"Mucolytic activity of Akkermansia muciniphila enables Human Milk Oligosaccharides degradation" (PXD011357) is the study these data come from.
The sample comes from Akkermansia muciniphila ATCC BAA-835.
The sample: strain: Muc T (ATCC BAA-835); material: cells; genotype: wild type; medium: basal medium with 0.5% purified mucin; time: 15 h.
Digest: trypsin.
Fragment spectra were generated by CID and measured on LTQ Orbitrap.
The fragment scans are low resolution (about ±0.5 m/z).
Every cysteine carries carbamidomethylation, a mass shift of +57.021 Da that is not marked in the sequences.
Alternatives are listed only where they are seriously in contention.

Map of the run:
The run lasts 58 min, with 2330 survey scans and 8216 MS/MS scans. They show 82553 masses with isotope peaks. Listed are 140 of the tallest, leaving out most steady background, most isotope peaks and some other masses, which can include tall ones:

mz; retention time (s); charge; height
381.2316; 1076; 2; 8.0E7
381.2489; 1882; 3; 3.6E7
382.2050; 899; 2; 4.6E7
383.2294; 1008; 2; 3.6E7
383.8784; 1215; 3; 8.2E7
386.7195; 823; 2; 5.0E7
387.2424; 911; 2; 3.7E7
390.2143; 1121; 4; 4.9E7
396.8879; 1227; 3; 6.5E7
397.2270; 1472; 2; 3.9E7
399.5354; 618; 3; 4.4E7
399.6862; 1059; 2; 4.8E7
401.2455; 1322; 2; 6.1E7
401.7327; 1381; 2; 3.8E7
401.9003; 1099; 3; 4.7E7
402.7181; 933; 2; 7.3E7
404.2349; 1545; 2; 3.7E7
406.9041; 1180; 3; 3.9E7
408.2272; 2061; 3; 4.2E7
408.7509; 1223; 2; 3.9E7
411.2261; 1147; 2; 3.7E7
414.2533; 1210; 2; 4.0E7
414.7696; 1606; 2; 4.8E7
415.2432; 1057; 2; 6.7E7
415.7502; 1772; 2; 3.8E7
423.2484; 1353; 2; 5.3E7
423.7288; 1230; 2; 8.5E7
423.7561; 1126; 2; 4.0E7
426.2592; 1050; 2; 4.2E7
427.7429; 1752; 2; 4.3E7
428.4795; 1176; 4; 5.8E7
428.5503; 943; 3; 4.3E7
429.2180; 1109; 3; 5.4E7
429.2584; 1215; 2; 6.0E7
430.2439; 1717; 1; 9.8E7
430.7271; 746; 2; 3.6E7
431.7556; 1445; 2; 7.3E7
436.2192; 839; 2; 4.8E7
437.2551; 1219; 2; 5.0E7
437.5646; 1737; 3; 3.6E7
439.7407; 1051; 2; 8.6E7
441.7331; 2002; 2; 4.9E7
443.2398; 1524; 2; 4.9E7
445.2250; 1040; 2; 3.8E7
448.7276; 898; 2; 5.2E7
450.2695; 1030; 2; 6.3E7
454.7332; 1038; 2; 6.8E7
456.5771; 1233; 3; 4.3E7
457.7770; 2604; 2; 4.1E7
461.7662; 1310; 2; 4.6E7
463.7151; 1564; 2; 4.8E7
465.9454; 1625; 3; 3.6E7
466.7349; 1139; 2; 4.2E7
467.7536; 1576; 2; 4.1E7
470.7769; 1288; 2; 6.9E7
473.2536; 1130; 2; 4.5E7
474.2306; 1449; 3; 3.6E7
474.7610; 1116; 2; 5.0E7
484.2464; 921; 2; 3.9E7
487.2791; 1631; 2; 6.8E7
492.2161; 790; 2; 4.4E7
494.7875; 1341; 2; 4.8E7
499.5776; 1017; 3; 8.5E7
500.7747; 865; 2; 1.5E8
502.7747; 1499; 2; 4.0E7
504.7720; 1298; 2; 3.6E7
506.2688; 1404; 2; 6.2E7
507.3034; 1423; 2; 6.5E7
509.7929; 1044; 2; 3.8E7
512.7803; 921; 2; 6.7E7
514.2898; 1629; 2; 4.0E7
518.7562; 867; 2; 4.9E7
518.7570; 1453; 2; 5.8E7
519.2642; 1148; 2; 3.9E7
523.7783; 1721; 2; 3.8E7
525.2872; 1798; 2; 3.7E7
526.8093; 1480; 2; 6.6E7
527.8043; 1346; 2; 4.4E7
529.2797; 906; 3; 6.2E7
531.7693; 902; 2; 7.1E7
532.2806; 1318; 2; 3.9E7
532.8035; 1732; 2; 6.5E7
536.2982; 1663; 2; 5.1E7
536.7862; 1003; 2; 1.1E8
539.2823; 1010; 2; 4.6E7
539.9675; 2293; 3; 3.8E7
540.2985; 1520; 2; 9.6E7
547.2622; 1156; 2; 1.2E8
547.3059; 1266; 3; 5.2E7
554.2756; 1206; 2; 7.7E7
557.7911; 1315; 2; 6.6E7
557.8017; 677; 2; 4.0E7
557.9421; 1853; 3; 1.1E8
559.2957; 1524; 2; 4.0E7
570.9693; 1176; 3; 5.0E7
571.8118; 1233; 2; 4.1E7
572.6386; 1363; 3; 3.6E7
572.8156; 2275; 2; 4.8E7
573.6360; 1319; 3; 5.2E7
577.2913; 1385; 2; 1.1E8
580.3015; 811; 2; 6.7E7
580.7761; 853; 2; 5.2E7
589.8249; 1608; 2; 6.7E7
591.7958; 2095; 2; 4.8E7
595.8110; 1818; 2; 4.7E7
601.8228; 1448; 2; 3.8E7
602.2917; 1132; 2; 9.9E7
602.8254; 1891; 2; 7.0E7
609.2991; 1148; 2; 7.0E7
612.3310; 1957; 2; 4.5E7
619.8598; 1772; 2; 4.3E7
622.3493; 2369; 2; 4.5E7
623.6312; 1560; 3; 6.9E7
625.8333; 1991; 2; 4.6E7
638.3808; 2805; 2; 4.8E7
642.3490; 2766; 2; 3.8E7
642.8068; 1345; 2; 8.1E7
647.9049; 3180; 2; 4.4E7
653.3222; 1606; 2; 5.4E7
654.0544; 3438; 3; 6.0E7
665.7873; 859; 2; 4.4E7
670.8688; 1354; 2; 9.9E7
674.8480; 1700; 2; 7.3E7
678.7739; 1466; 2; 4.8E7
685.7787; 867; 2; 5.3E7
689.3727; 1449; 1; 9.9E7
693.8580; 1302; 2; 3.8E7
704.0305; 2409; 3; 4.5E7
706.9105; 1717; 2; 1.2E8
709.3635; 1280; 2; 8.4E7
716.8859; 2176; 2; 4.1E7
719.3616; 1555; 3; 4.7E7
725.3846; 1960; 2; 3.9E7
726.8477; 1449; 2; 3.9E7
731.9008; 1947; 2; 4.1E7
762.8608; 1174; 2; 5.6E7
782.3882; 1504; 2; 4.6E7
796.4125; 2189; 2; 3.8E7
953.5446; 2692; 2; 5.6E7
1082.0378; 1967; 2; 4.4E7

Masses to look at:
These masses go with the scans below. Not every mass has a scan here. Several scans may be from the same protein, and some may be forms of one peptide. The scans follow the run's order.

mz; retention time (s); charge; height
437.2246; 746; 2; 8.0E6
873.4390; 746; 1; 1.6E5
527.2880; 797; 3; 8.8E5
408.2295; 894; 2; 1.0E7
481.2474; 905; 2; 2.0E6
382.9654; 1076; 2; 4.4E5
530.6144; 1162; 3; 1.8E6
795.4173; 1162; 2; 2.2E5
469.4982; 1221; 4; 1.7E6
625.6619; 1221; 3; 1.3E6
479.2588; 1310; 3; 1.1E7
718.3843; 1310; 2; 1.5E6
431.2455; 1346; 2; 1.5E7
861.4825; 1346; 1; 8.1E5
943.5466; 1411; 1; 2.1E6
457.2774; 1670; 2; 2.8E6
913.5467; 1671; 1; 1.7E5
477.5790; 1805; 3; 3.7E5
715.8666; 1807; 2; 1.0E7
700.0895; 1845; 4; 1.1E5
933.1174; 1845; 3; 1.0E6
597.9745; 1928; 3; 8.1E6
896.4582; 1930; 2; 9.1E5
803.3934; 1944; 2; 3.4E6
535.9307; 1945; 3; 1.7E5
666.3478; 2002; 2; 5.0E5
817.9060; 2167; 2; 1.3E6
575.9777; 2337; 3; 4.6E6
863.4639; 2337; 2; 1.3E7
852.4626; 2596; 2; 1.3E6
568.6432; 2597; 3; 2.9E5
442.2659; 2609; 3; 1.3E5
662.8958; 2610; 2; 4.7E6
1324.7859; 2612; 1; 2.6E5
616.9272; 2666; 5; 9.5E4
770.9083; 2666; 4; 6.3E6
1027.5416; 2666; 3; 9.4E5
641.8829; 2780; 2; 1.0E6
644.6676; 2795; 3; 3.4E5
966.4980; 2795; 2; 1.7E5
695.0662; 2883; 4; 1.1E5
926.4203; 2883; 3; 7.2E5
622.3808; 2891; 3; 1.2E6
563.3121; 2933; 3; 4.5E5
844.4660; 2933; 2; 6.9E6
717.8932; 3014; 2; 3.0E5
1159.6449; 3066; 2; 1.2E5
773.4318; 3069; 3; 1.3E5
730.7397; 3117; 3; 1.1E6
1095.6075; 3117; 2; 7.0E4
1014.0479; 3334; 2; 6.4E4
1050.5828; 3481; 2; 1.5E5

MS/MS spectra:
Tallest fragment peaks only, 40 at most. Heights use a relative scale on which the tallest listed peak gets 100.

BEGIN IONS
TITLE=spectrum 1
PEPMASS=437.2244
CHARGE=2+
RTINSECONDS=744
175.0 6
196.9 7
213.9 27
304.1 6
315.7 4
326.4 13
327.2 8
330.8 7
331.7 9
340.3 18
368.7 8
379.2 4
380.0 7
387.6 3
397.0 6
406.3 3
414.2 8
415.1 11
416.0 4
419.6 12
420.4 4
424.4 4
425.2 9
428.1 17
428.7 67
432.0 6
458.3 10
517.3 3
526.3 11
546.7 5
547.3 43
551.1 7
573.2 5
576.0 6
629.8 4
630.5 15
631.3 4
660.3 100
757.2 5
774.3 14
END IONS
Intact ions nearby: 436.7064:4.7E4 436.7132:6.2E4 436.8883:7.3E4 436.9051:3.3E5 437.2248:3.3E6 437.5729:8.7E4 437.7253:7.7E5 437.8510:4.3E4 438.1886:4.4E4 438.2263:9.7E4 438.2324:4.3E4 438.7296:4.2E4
Marked peaks: 175.0 y1 +R | 304.1 y2 +E | 547.3 y4 +DQ | 660.3 y5 +L | 330.8 y5++ | 774.3 y6 +N | 387.6 y6++ | 327.2 b3 +VNL | 425.2 b4-NH3 | 414.2 y3-H2O or a4 | 428.1 precursor-H2O++
Peptide call: VNLDQER
P(correct): 99%

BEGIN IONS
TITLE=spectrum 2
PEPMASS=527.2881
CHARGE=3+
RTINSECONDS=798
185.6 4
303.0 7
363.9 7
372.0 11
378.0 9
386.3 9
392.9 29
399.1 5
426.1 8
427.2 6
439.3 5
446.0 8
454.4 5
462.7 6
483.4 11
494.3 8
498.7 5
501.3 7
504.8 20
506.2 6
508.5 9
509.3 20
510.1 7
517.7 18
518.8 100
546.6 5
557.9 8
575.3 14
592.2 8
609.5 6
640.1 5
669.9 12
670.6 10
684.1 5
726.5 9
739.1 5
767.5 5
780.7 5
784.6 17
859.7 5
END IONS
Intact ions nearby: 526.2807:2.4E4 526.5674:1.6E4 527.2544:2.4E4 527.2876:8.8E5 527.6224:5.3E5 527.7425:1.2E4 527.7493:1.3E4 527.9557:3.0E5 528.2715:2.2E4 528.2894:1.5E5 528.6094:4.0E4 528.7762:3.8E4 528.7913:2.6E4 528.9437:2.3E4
Marked peaks: none made
Peptide call: no reliable match

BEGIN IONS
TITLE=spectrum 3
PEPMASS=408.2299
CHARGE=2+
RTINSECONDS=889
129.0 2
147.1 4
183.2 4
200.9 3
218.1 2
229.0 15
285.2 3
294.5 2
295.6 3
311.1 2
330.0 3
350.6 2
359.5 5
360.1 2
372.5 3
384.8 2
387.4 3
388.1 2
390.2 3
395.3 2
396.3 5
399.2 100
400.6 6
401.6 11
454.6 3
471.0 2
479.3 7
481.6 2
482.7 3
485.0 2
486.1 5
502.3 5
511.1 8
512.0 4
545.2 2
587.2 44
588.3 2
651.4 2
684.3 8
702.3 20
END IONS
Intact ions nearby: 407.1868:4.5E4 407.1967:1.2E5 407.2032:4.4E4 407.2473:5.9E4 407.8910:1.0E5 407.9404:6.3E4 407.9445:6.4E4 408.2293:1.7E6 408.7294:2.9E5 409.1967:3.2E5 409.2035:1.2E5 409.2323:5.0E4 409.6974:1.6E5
Marked peaks: 147.1 y1 +K | 486.1 y4 +PIE | 587.2 y5 +T | 702.3 y6 +D | 229.0 b2 +ID | 129.0 y1-H2O | 684.3 y6-H2O | 200.9 a2 | 399.2 precursor-H2O++ | 588.3 y5 iso1
Peptide call: IDTPIEK
P(correct): 55%
Competing matches: anything else (confidence 45%)

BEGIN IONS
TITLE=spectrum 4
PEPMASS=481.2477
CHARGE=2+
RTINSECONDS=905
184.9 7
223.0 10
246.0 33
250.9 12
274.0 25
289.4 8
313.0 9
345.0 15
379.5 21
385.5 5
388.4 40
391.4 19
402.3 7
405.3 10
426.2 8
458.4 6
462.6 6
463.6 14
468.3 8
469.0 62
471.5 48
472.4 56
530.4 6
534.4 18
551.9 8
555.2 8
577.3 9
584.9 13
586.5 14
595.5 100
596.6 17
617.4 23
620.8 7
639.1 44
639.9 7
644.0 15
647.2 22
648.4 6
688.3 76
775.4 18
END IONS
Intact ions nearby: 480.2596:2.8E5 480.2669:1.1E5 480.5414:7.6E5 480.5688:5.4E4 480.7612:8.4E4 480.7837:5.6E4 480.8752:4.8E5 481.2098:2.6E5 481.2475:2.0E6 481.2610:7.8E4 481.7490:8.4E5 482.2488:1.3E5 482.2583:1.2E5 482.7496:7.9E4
Marked peaks: 402.3 y3 +LNR | 530.4 y4 +Q | 617.4 y5 +S | 688.3 y6 +A | 274.0 b2 +CI | 345.0 b3 +A | 246.0 a2 | 472.4 precursor-H2O++
Peptide call: CIASQLNR
P(correct): 80%
Competing matches: anything else (confidence 20%)

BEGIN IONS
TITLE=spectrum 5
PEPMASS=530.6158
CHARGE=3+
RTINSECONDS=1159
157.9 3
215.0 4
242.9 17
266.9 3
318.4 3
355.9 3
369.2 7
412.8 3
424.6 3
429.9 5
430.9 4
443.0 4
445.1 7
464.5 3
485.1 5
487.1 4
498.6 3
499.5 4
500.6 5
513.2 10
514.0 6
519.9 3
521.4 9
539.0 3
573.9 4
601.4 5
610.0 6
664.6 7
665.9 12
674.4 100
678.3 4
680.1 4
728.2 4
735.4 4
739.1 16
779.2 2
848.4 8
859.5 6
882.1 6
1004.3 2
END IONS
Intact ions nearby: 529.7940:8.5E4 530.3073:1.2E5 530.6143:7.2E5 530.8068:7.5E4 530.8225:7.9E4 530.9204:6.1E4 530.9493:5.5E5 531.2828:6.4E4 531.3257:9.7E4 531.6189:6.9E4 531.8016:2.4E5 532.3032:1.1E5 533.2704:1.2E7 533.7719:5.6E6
Marked peaks: 445.1 y4 | 674.4 y13++ | 739.1 y14++ +E | 242.9 b2 +IE | 443.0 b4 +EA | 665.9 y13-NH3++ | 215.0 a2
Peptide call: IEEAAGHPLNLNSPK
P(correct): 99%

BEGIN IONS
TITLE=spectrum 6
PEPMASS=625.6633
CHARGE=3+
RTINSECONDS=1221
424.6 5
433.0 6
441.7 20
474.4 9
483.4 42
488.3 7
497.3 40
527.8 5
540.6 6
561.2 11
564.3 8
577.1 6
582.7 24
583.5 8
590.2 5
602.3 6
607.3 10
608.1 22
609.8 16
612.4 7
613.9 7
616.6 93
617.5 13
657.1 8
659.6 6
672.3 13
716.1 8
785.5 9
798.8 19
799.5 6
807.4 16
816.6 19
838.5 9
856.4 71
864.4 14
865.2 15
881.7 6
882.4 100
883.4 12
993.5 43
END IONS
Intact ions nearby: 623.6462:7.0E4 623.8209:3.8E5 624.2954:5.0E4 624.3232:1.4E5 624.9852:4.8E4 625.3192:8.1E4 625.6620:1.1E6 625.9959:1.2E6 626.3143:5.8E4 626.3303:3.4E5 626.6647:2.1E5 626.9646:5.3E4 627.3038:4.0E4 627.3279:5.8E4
Marked peaks: 672.3 y6 | 785.5 y7 +L | 882.4 y8 +P | 441.7 y8++ | 609.8 y12++ | 582.7 y16+++ | 856.4 b8 | 993.5 b9 +H | 497.3 b9++ | 602.3 b11++ +PL | 659.6 b12++ +N | 716.1 b13++ +L | 816.6 b15++ +NS | 488.3 b9-H2O++ | 807.4 b15-H2O++ | 883.4 y8 iso1
Peptide call: ERIEEAAGHPLNLNSPK
P(correct): 99%

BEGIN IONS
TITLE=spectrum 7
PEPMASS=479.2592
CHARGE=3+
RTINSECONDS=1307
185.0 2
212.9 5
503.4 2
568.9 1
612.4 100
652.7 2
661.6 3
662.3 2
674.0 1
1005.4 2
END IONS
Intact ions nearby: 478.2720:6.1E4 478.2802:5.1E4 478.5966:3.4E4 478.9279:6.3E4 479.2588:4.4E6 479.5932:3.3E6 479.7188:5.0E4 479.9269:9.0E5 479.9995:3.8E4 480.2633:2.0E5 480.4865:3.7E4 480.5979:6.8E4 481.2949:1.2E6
Marked peaks: 1005.4 y10 | 612.4 y12++ +SM | 661.6 y13++ +V | 212.9 b2 +LV | 185.0 a2
Peptide call: LVSMPVAEGGYGKK
P(correct): 90%

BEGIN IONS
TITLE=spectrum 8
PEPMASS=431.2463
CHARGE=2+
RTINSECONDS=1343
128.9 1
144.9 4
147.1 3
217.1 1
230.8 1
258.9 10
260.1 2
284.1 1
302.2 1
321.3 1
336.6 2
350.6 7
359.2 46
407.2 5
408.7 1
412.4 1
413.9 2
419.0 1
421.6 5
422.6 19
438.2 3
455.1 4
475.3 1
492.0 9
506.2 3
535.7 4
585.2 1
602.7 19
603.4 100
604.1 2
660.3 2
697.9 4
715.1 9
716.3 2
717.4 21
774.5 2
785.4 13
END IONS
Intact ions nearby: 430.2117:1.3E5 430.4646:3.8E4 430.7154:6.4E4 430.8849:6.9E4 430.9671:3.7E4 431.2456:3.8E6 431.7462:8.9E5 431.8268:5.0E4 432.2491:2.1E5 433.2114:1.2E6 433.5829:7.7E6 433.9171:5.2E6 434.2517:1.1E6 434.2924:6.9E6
Marked peaks: 147.1 y1 +K | 407.2 y3 +FL | 506.2 y4 +V | 603.4 y5 +P | 717.4 y6 +N | 359.2 y6++ | 774.5 y7 +G | 144.9 b2 +SG | 258.9 b3 +N | 455.1 b5 +PV | 715.1 b7 +FL | 438.2 b5-NH3 | 716.3 b7 iso1
Peptide call: SGNPVFLK
P(correct): 99%

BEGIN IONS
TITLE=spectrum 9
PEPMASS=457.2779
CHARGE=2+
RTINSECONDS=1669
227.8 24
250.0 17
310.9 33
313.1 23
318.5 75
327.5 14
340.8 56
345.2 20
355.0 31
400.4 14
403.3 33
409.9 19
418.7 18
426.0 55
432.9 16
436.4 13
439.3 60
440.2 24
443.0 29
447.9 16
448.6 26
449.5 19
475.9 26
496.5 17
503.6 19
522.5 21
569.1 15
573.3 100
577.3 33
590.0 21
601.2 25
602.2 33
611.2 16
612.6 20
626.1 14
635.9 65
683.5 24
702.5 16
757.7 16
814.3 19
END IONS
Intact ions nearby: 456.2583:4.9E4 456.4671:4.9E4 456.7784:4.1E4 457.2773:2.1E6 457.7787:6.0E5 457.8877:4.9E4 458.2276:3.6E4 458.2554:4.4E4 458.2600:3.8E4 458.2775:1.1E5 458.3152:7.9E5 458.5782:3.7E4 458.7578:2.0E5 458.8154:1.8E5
Marked peaks: 345.2 y3 +GLR | 573.3 y5 +ID | 814.3 y8 +GAI | 569.1 b6 | 626.1 b7 +G
Peptide call: VGAIIDGLR
P(correct): 98%

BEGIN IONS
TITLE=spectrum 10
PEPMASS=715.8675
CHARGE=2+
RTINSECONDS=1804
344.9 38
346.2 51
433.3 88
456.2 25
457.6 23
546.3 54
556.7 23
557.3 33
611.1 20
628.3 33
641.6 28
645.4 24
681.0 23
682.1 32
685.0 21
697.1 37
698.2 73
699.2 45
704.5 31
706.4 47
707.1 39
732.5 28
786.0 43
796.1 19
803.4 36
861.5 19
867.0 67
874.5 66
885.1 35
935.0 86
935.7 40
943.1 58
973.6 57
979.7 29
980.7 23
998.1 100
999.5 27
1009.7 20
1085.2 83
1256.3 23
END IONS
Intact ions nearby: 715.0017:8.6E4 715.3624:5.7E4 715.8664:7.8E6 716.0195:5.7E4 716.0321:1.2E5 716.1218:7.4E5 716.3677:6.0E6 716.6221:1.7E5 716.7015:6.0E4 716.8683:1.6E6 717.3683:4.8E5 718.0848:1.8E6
Marked peaks: 346.2 y3 +GNR | 433.3 y4 +S | 546.3 y5 +L | 645.4 y6 +V | 732.5 y7 +S | 803.4 y8 +A | 874.5 y9 +A | 973.6 y10 +V | 344.9 b3 +DND | 557.3 b5 +IV | 628.3 b6 +A | 611.1 b6-NH3 | 707.1 precursor-H2O++
Peptide call: DNDIVAASVLSGNR
P(correct): 99%

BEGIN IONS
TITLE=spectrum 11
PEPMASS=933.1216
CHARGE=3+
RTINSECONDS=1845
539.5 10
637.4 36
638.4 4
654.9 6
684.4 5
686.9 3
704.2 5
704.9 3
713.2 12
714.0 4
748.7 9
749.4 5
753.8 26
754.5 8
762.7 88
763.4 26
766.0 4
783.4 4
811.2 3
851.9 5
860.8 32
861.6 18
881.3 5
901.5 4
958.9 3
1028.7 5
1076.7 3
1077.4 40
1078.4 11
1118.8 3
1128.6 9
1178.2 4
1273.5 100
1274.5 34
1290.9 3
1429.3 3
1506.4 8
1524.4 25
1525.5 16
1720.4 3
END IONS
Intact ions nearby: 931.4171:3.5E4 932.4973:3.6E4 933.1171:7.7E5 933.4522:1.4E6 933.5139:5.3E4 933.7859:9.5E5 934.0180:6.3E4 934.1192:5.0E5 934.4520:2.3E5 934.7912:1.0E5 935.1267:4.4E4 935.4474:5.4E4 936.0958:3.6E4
Marked peaks: 766.0 y7 | 881.3 y8 +D | 1077.4 y10 +PV | 539.5 y10++ | 1273.5 y12 +PV | 637.4 y12++ | 686.9 y13++ +V | 1028.7 y20++ | 1128.6 y22++ +TV | 1178.2 y23++ +V | 713.2 b14++ | 1524.4 b15 +V | 762.7 b15++ | 860.8 b17++ +PV | 958.9 b19++ +PV | 704.2 b14-H2O++ | 753.8 b15-H2O++ | 851.9 b17-H2O++ | 1078.4 y10 iso1 | 1274.5 y12 iso1 | 1525.5 b15 iso1
Peptide call: ESPEVTVSM[Oxidation]HSPAGVPVPVDGFSQEAK
P(correct): 98%

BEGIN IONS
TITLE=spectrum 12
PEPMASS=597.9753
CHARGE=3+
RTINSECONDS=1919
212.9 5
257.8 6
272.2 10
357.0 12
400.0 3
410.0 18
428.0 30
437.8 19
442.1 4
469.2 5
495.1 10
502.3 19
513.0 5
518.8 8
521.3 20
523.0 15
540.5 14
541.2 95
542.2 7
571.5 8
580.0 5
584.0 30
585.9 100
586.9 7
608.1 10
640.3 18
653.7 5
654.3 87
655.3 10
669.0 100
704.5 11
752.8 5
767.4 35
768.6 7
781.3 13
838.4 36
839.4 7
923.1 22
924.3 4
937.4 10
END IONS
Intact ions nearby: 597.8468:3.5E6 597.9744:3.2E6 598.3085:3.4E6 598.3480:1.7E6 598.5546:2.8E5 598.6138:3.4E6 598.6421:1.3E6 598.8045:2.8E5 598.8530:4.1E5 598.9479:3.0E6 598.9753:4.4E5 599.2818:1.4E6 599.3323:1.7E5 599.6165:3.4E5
Marked peaks: 584.0 y10++ | 640.3 y11++ +L | 669.0 y12++ +G | 704.5 y13++ +A | 752.8 y14++ +P | 781.3 y15++ +G | 521.3 y15+++ | 495.1 b6-H2O | 502.3 y9++ or y14+++
Peptide call: ETGPAGLYLQGMGVDRK
P(correct): 90%

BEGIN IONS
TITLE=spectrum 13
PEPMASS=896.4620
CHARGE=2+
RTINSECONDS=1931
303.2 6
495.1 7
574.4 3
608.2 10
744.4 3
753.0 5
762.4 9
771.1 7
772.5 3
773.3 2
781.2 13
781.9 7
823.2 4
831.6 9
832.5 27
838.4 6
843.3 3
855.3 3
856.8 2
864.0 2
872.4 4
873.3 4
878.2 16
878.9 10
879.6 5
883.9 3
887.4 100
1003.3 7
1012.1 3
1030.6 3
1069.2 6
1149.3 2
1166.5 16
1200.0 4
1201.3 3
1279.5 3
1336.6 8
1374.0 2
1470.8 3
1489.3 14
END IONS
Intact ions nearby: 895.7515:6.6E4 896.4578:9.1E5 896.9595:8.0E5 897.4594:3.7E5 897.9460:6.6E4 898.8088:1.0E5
Marked peaks: 303.2 y2 +RK | 574.4 y5 +GVD | 762.4 y7 +GM | 1003.3 y9 +LQ | 1166.5 y10 +Y | 1279.5 y11 +L | 1336.6 y12 +G | 753.0 y14++ +PA | 781.2 y15++ +G | 831.6 y16++ +T | 1030.6 b10 | 1489.3 b15 | 872.4 y8-H2O | 873.3 y8-NH3 | 495.1 b6-H2O | 608.2 b7-H2O | 887.4 precursor-H2O++
Peptide call: ETGPAGLYLQGMGVDRK
P(correct): 99%

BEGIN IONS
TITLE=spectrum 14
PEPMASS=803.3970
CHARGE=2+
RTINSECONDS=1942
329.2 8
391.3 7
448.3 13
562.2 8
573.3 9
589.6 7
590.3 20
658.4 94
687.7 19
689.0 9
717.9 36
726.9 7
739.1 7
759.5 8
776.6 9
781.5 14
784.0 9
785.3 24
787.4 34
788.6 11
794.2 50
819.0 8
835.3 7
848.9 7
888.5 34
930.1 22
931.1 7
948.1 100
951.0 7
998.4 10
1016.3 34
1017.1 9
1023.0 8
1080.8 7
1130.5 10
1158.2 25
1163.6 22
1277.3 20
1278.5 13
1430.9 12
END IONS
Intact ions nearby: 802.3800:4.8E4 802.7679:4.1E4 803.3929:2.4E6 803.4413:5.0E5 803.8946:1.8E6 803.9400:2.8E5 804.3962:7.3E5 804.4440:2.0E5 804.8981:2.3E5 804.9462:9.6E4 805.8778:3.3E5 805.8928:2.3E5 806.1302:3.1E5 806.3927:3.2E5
Marked peaks: 391.3 y3 +TDR | 448.3 y4 +G | 658.4 y6 +PL | 787.4 y7 +E | 888.5 y8 +T | 1016.3 y9 +Q | 1163.6 y10 +F | 590.3 b5 | 998.4 y9-H2O | 562.2 a5 | 1130.5 a10 | 573.3 y10-H2O++ or b5-NH3 | 794.2 precursor-H2O++ | 788.6 y7 iso1 | 1017.1 y9 iso1
Peptide call: VDIDFQTEPLGTDR
P(correct): 99%

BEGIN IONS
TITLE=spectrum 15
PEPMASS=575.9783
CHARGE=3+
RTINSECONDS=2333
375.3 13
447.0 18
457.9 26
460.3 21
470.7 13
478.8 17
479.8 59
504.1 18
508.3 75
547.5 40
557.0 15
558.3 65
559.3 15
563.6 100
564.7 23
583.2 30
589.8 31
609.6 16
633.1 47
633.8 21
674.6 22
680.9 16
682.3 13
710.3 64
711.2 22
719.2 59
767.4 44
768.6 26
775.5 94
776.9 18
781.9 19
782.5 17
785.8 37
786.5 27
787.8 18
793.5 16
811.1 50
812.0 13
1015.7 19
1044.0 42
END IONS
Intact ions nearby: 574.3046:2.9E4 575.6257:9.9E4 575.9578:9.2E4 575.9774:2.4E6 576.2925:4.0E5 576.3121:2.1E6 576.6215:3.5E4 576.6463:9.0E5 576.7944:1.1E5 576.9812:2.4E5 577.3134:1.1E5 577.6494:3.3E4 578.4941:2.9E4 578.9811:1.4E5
Marked peaks: 583.2 y5 | 682.3 y6 +V | 508.3 y9++ +AFD | 767.4 b15-H2O++
Peptide call: VQPADAEAFDVPVIVR
P(correct): 90%

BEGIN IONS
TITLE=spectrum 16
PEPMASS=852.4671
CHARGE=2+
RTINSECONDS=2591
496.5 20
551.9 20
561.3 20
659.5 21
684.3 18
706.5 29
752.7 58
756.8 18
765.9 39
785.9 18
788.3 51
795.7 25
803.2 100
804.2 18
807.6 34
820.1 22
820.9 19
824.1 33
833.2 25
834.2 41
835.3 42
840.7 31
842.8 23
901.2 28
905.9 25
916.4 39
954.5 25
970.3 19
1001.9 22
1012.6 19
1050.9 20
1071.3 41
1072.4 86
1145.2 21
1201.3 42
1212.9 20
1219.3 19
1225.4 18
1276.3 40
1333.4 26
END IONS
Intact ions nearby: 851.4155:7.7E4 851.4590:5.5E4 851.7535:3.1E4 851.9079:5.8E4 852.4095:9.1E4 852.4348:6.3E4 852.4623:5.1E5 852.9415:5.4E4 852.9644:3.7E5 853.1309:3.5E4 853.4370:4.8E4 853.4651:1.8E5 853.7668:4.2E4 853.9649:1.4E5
Marked peaks: 803.2 y7 | 916.4 y8 +L | 1072.4 y10 +GV | 1219.3 y11 +M[Oxidation] | 1276.3 y12 +G | 788.3 b8 | 901.2 b9 +L | 1225.4 b12 +PLN | 970.3 a10 | 804.2 y7 iso1
Peptide call: SNLIGM[Oxidation]GVLPLNFANK
P(correct): 90%

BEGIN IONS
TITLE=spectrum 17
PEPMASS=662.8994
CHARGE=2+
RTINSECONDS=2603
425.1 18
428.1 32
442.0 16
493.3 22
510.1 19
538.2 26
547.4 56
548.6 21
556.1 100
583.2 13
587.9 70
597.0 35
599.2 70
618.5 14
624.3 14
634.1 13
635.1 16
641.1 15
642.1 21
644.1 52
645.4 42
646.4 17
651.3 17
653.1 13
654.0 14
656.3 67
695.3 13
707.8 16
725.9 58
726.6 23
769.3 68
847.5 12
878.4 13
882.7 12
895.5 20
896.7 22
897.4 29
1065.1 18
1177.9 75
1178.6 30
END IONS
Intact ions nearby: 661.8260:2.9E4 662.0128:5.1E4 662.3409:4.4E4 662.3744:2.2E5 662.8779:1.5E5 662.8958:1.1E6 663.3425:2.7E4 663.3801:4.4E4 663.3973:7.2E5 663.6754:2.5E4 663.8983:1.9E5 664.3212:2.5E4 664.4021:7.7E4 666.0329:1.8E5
Marked peaks: 428.1 y4 | 599.2 y6 +GN | 656.3 y7 +G | 769.3 y8 +L | 556.1 b5 | 897.4 b9 | 1178.6 b12 +PAL | 425.1 b4-H2O | 538.2 b5-H2O | 651.3 b6-H2O | 654.0 precursor-H2O++
Peptide call: DITLLLGGNPALK
P(correct): 99%

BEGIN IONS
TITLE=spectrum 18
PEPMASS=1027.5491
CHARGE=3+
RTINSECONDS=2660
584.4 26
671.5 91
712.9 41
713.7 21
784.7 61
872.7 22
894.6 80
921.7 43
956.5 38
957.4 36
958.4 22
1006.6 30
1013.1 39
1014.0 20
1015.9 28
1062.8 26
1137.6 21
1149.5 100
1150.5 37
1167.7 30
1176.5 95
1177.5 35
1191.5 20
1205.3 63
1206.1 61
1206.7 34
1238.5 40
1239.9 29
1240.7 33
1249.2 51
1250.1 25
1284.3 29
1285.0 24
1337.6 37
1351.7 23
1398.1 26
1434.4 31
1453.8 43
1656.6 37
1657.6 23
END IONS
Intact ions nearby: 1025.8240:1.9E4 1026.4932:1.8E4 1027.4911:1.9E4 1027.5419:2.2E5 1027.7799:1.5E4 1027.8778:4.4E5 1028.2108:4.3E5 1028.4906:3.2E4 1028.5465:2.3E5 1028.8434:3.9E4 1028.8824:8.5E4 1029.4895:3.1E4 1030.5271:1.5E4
Marked peaks: 671.5 y7 | 1137.6 y11 | 1238.5 y12 +T | 712.9 y14++ +SV | 1062.8 y21++ | 1176.5 y23++ +AR | 1284.3 y25++ +TD | 1398.1 y27++ +DI | 956.5 y28+++ +A | 1167.7 b11 | 1656.6 b16 | 1205.3 b23++ | 1249.2 b24++ +S | 1453.8 b29++ | 584.4 y6 or b11++ | 784.7 y23+++ or y8 | 872.7 b17++ or y17++ | 921.7 y9 or b18++ | 1149.5 b22++ or b11-H2O | 1337.6 y13 or b13 | 1657.6 b16 iso1
Peptide call: TLADITDARPLGIFGDSVTTDHISPAGAIR
P(correct): 90%

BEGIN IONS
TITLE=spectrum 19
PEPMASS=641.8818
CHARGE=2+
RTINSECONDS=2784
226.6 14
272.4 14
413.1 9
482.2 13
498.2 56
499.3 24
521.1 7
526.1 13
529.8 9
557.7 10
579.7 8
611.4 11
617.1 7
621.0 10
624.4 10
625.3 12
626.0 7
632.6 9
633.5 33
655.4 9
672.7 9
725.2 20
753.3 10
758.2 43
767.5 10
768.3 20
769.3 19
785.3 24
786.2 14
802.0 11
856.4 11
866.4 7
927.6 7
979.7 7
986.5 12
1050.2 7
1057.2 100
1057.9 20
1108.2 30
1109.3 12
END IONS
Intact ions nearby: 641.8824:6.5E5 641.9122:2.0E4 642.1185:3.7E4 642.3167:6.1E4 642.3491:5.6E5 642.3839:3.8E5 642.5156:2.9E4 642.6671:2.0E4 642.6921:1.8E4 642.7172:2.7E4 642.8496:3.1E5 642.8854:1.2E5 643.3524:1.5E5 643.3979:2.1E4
Marked peaks: 498.2 y4 | 611.4 y5 +I | 725.2 y6 +N | 856.4 y7 +M | 927.6 y8 +A | 785.3 b7 | 768.3 b7-NH3 | 632.6 precursor-H2O++ | 633.5 precursor-NH3++ | 499.3 y4 iso1 | 786.2 b7 iso1
Peptide call: LLEAMNIPILR
P(correct): 99%

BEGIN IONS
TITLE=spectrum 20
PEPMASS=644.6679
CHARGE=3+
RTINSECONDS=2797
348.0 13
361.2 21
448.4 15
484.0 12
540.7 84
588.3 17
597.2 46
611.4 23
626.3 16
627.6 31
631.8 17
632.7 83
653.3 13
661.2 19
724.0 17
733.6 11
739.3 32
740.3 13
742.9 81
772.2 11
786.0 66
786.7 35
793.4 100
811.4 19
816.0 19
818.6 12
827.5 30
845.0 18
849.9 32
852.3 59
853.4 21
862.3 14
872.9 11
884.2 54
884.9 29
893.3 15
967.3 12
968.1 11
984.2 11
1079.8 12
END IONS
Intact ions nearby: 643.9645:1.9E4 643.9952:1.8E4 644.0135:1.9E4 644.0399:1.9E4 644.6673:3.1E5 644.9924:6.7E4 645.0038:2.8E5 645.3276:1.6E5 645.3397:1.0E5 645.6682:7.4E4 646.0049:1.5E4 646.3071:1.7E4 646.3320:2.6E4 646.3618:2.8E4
Marked peaks: 361.2 y3 +TIK | 448.4 y4 +S | 611.4 y5 +Y | 739.3 y6 +Q | 852.3 y7 +L | 653.3 b6 | 967.3 b9 +AEN | 484.0 b9++ | 597.2 b11++ +LL | 661.2 b12++ +Q | 742.9 b13++ +Y | 786.0 b14++ +S | 893.3 b16++ +TI | 588.3 b11-H2O++ | 540.7 b10++ or y9++ | 740.3 y6 iso1
Peptide call: HGMDVLAENLLQYSTIK
P(correct): 99%

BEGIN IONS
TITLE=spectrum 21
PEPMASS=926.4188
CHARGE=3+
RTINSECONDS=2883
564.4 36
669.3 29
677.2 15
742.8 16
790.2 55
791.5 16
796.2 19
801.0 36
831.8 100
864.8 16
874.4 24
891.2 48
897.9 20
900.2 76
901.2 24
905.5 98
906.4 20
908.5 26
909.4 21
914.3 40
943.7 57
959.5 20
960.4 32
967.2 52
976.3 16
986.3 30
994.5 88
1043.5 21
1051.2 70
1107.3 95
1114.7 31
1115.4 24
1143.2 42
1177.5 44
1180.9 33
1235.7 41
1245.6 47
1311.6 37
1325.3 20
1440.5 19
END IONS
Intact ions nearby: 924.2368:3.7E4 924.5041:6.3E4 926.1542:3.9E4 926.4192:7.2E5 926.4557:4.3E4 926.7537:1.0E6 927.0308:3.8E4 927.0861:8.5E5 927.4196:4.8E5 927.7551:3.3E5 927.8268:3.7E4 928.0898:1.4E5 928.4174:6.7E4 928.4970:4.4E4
Marked peaks: 967.2 y8 | 1177.5 y10 +PI | 669.3 y11++ +C | 831.8 y14++ +PLD | 900.2 y15++ +H | 943.7 y16++ +S | 994.5 y17++ +T | 1051.2 y18++ +L | 1180.9 y20++ +FL | 1245.6 y21++ +E | 677.2 b6 | 891.2 b8 +LT | 1115.4 b10 +SH | 1440.5 b13 +PLD | 801.0 b14++ +C | 986.3 b17++ +PIC | 1043.5 b18++ +D | 1143.2 b20++ +QA | 1235.7 b22++ +GE | 960.4 b9-H2O | 564.4 y5 or b5 | 790.2 b7 or y7-NH3 | 874.4 y22+++ or b8-NH3 | 1107.3 y19++ or b19++
Peptide call: GVMEFLLTSHPLDCPICDQAGECK
P(correct): 99%

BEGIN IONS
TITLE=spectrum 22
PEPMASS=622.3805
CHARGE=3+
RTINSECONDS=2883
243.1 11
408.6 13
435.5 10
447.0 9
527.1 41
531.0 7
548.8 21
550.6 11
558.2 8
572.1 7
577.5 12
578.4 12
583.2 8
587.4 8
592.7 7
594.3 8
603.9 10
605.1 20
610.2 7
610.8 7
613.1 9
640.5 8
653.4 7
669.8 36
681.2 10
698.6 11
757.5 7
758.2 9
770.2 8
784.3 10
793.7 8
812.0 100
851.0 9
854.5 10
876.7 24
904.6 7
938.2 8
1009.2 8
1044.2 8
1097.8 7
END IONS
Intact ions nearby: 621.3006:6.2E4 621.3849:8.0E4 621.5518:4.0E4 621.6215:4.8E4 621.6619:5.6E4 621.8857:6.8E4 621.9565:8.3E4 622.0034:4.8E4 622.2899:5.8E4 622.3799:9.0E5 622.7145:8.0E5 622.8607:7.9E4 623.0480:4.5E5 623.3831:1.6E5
Marked peaks: 527.1 y5 | 640.5 y6 +I | 812.0 y15++ | 876.7 y16++ +E | 243.1 b2 +LE | 548.8 b10++ | 613.1 b11++ +E | 669.8 b12++ +I | 851.0 b16-H2O++
Peptide call: LEIIRVPGAFEIPVAIK
P(correct): 90%

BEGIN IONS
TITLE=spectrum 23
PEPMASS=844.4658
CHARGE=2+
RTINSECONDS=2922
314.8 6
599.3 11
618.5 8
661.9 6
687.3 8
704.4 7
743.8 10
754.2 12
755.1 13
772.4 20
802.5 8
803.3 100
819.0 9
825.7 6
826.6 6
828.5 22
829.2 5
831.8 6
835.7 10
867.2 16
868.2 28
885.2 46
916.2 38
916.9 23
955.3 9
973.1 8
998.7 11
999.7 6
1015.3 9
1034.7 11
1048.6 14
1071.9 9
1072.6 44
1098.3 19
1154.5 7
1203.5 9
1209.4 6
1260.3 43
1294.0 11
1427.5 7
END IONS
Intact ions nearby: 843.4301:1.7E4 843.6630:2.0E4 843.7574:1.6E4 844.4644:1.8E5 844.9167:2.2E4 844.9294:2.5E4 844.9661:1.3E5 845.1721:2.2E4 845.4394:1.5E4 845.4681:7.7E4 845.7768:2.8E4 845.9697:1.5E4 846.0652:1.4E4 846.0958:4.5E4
Against scan 16, the neutral mass is about 16.00 Da lighter. Recurring here: scan 16's y7, y8 and y10. Moved by the same mass: scan 16's b8 to 772.4, b9 to 885.2, b12 to 1209.4, y11 to 1203.5, y12 to 1260.3.
Marked peaks: 803.3 y7 | 916.2 y8 +L | 1015.3 y9 +V | 1072.6 y10 +G | 1203.5 y11 +M | 1260.3 y12 +G | 687.3 y13++ +I | 743.8 y14++ +L | 772.4 b8 | 885.2 b9 +L | 1209.4 b12 +PLN | 1427.5 b14 +FA | 599.3 b6-NH3 | 754.2 b8-H2O | 867.2 b9-H2O | 868.2 b9-NH3
Peptide call: SNLIGMGVLPLNFANK
P(correct): 99%

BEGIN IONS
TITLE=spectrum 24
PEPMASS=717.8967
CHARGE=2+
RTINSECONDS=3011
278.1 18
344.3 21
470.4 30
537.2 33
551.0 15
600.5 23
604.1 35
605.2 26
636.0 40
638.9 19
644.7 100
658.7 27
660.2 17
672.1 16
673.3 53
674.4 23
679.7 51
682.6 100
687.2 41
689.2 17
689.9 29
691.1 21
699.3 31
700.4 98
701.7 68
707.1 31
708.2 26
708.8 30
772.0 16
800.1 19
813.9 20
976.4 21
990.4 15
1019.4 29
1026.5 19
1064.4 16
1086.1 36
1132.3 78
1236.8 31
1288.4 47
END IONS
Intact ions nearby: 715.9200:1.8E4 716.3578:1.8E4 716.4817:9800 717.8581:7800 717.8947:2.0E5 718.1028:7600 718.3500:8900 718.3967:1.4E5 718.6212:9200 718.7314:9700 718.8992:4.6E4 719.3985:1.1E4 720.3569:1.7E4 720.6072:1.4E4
Marked peaks: 990.4 y8 | 1019.4 b9 | 1132.3 b10 +L | 1288.4 b11 +R | 644.7 b11++ | 687.2 b6-H2O | 708.8 precursor-H2O++
Peptide call: MAELFLNSLLRQ
P(correct): 40%
Competing matches: anything else (confidence 60%)

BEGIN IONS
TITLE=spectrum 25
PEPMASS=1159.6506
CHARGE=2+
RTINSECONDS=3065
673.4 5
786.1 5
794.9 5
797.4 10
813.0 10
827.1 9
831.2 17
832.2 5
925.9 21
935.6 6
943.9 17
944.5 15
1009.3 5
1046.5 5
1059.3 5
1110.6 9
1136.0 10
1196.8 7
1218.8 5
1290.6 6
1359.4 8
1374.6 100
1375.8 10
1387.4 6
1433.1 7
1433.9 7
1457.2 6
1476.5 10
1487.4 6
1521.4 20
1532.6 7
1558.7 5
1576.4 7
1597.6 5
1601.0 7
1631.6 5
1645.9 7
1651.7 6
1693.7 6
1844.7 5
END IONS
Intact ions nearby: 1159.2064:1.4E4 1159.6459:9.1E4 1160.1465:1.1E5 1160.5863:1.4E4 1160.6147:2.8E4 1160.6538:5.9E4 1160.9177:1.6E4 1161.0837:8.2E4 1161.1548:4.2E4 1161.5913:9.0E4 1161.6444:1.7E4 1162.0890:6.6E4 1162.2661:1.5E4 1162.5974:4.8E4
Marked peaks: 797.4 y7 | 1374.6 y13 | 1558.7 y15 +AL | 1645.9 y16 +S | 673.4 b6 | 831.2 b8 +SA | 944.5 b9 +L | 1521.4 b15 | 1844.7 b18 +PIL | 813.0 b8-H2O | 832.2 b8 iso1
Peptide call: IEEAMVSALPLPNGVPILVEAR
P(correct): 90%

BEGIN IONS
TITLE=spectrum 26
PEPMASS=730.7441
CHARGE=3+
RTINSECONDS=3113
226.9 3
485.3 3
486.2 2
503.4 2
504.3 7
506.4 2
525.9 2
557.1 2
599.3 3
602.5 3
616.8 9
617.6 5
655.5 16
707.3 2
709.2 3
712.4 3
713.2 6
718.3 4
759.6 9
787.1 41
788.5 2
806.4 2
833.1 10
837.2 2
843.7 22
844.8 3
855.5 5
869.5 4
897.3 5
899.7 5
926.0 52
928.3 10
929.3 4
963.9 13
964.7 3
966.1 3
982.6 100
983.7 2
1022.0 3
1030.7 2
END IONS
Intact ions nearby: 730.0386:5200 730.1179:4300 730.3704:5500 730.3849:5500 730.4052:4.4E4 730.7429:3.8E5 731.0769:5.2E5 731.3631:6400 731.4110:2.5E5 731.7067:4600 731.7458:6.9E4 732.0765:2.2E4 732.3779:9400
Marked peaks: 503.4 y4 | 718.3 y6 +NT | 759.6 y14++ | 833.1 y15++ +F | 926.0 y17++ +GE | 982.6 y18++ +I | 966.1 b18++ | 485.3 y4-H2O | 788.5 y7-NH3 | 712.4 b7-H2O | 655.5 b6-H2O or y18+++
Peptide call: LLIGEFGSVENLLSNTDKLK
P(correct): 90%

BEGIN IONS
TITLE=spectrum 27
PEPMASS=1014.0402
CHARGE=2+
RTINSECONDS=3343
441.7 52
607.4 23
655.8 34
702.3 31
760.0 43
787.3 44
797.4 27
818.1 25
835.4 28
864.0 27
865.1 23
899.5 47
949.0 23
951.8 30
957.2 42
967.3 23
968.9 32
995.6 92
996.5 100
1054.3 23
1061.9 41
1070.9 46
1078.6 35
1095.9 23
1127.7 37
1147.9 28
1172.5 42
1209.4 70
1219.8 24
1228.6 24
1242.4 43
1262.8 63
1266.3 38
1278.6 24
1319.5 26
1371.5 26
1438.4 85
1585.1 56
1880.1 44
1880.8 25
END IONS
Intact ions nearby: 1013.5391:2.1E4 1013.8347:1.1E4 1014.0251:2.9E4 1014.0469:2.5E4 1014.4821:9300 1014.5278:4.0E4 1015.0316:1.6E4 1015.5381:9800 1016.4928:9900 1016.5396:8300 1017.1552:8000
Marked peaks: none made
Peptide call: not identified

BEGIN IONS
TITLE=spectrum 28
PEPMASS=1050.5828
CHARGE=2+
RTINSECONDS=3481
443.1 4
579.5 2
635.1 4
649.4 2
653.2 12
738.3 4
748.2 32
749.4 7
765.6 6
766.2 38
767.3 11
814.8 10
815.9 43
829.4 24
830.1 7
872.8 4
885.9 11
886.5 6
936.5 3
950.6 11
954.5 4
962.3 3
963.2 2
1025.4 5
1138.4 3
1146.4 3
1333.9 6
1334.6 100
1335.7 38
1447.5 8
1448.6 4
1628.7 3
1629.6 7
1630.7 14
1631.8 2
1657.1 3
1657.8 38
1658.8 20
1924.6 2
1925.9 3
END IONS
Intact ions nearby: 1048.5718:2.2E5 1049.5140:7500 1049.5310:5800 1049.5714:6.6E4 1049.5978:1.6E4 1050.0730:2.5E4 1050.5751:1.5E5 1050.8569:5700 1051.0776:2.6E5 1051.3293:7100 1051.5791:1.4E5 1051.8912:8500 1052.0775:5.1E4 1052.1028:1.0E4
Marked peaks: 954.5 y8 | 1025.4 y9 +A | 1138.4 y10 +L | 1334.6 y12 +PV | 1447.5 y13 +L | 1657.8 y15 +PL | 829.4 y15++ | 885.9 y16++ +L | 950.6 y17++ +E | 443.1 b4 | 653.2 b6 +PL | 766.2 b7 +L | 962.3 b9 +PV | 1146.4 b11 +LA | 1925.9 b18 | 936.5 y8-H2O | 635.1 b6-H2O | 748.2 b7-H2O | 749.4 b7-NH3 | 738.3 a7 | 767.3 b7 iso1 | 963.2 b9 iso1 | 1335.7 y12 iso1 | 1448.6 y13 iso1 | 1658.8 y15 iso1
Peptide call: TVELPLLPVLADMEFSGIR
P(correct): 90%

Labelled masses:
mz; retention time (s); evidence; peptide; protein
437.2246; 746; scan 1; VNLDQER; Ferredoxin (B2ULY7)
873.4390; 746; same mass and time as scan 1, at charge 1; VNLDQER; Ferredoxin (B2ULY7)
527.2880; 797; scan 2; not assigned; -
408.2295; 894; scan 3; IDTPIEK (uncertain); Aconitate hydratase (B2UQK1), if the peptide is right
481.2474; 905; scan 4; CIASQLNR (uncertain); ribH, if the peptide is right
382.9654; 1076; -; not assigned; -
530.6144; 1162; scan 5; IEEAAGHPLNLNSPK; polA
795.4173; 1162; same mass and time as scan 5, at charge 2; IEEAAGHPLNLNSPK; polA
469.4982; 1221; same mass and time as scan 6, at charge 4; ERIEEAAGHPLNLNSPK; polA
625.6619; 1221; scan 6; ERIEEAAGHPLNLNSPK; polA
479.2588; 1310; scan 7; LVSMPVAEGGYGKK; Aconitate hydratase (B2UQK1)
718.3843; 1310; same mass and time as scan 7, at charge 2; LVSMPVAEGGYGKK; Aconitate hydratase (B2UQK1)
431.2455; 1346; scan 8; SGNPVFLK; Aconitate hydratase (B2UQK1)
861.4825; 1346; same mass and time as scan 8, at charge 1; SGNPVFLK; Aconitate hydratase (B2UQK1)
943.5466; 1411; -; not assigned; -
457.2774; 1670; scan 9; VGAIIDGLR; polA
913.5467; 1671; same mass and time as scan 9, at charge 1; VGAIIDGLR; polA
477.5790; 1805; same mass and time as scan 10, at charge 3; DNDIVAASVLSGNR; Aconitate hydratase (B2UQK1)
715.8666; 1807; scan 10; DNDIVAASVLSGNR; Aconitate hydratase (B2UQK1)
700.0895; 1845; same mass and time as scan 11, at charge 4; ESPEVTVSM[Oxidation]HSPAGVPVPVDGFSQEAK; Aconitate hydratase (B2UQK1)
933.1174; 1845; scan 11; ESPEVTVSM[Oxidation]HSPAGVPVPVDGFSQEAK; Aconitate hydratase (B2UQK1)
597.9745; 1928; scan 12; ETGPAGLYLQGMGVDRK; Aconitate hydratase (B2UQK1)
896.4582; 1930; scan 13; ETGPAGLYLQGMGVDRK; Aconitate hydratase (B2UQK1)
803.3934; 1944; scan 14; VDIDFQTEPLGTDR; Aconitate hydratase (B2UQK1)
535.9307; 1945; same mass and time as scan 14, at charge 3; VDIDFQTEPLGTDR; Aconitate hydratase (B2UQK1)
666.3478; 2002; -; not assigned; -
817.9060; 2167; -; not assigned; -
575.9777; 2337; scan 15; VQPADAEAFDVPVIVR; Aconitate hydratase (B2UQK1)
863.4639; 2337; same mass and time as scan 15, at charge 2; VQPADAEAFDVPVIVR; Aconitate hydratase (B2UQK1)
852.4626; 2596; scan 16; SNLIGM[Oxidation]GVLPLNFANK; Aconitate hydratase (B2UQK1)
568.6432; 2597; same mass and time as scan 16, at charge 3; SNLIGM[Oxidation]GVLPLNFANK; Aconitate hydratase (B2UQK1)
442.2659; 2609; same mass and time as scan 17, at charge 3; DITLLLGGNPALK; Ferredoxin (B2ULY7)
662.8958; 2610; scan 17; DITLLLGGNPALK; Ferredoxin (B2ULY7)
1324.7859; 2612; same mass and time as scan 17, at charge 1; DITLLLGGNPALK; Ferredoxin (B2ULY7)
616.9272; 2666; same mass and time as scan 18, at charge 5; TLADITDARPLGIFGDSVTTDHISPAGAIR; Aconitate hydratase (B2UQK1)
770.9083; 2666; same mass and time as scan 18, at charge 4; TLADITDARPLGIFGDSVTTDHISPAGAIR; Aconitate hydratase (B2UQK1)
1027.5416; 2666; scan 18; TLADITDARPLGIFGDSVTTDHISPAGAIR; Aconitate hydratase (B2UQK1)
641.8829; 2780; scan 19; LLEAMNIPILR; polA
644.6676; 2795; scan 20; HGMDVLAENLLQYSTIK; polA
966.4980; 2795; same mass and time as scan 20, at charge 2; HGMDVLAENLLQYSTIK; polA
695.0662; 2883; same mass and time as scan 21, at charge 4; GVMEFLLTSHPLDCPICDQAGECK; Ferredoxin (B2ULY7)
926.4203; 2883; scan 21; GVMEFLLTSHPLDCPICDQAGECK; Ferredoxin (B2ULY7)
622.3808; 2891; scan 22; LEIIRVPGAFEIPVAIK; ribH
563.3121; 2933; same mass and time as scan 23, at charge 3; SNLIGMGVLPLNFANK; Aconitate hydratase (B2UQK1)
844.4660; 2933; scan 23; SNLIGMGVLPLNFANK; Aconitate hydratase (B2UQK1)
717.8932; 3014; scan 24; MAELFLNSLLRQ (only a guess); ribH, if the peptide is right
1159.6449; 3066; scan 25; IEEAMVSALPLPNGVPILVEAR; polA
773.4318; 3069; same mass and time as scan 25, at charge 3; IEEAMVSALPLPNGVPILVEAR; polA
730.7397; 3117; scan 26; LLIGEFGSVENLLSNTDKLK; polA
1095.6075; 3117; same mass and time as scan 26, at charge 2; LLIGEFGSVENLLSNTDKLK; polA
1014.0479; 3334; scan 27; not assigned; -
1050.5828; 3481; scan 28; TVELPLLPVLADMEFSGIR; polA

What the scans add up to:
- Scans 1, 17 and 21: 3 peptides of Ferredoxin (Amuc_1611, B2ULY7). These scans cover residues 106-129, 161-167 and 496-508 of its 560 residues.
- Scans 5, 6, 9, 19, 20, 25, 26 and 28: 8 peptides of DNA polymerase I (polA, B2UNN5). These scans cover residues 100-110, 211-230, 471-487, 544-562, 575-600 and 915-936 of its 945 residues.
- Scans 7, 8, 10, 11, 12, 13, 14, 15, 16, 18 and 23: 9 peptides of Aconitate hydratase (Amuc_0904, B2UQK1). These scans cover residues 391-431, 531-544, 574-595, 666-712, 829-844 and 877-892 of its 917 residues. Scan 3 may belong here too.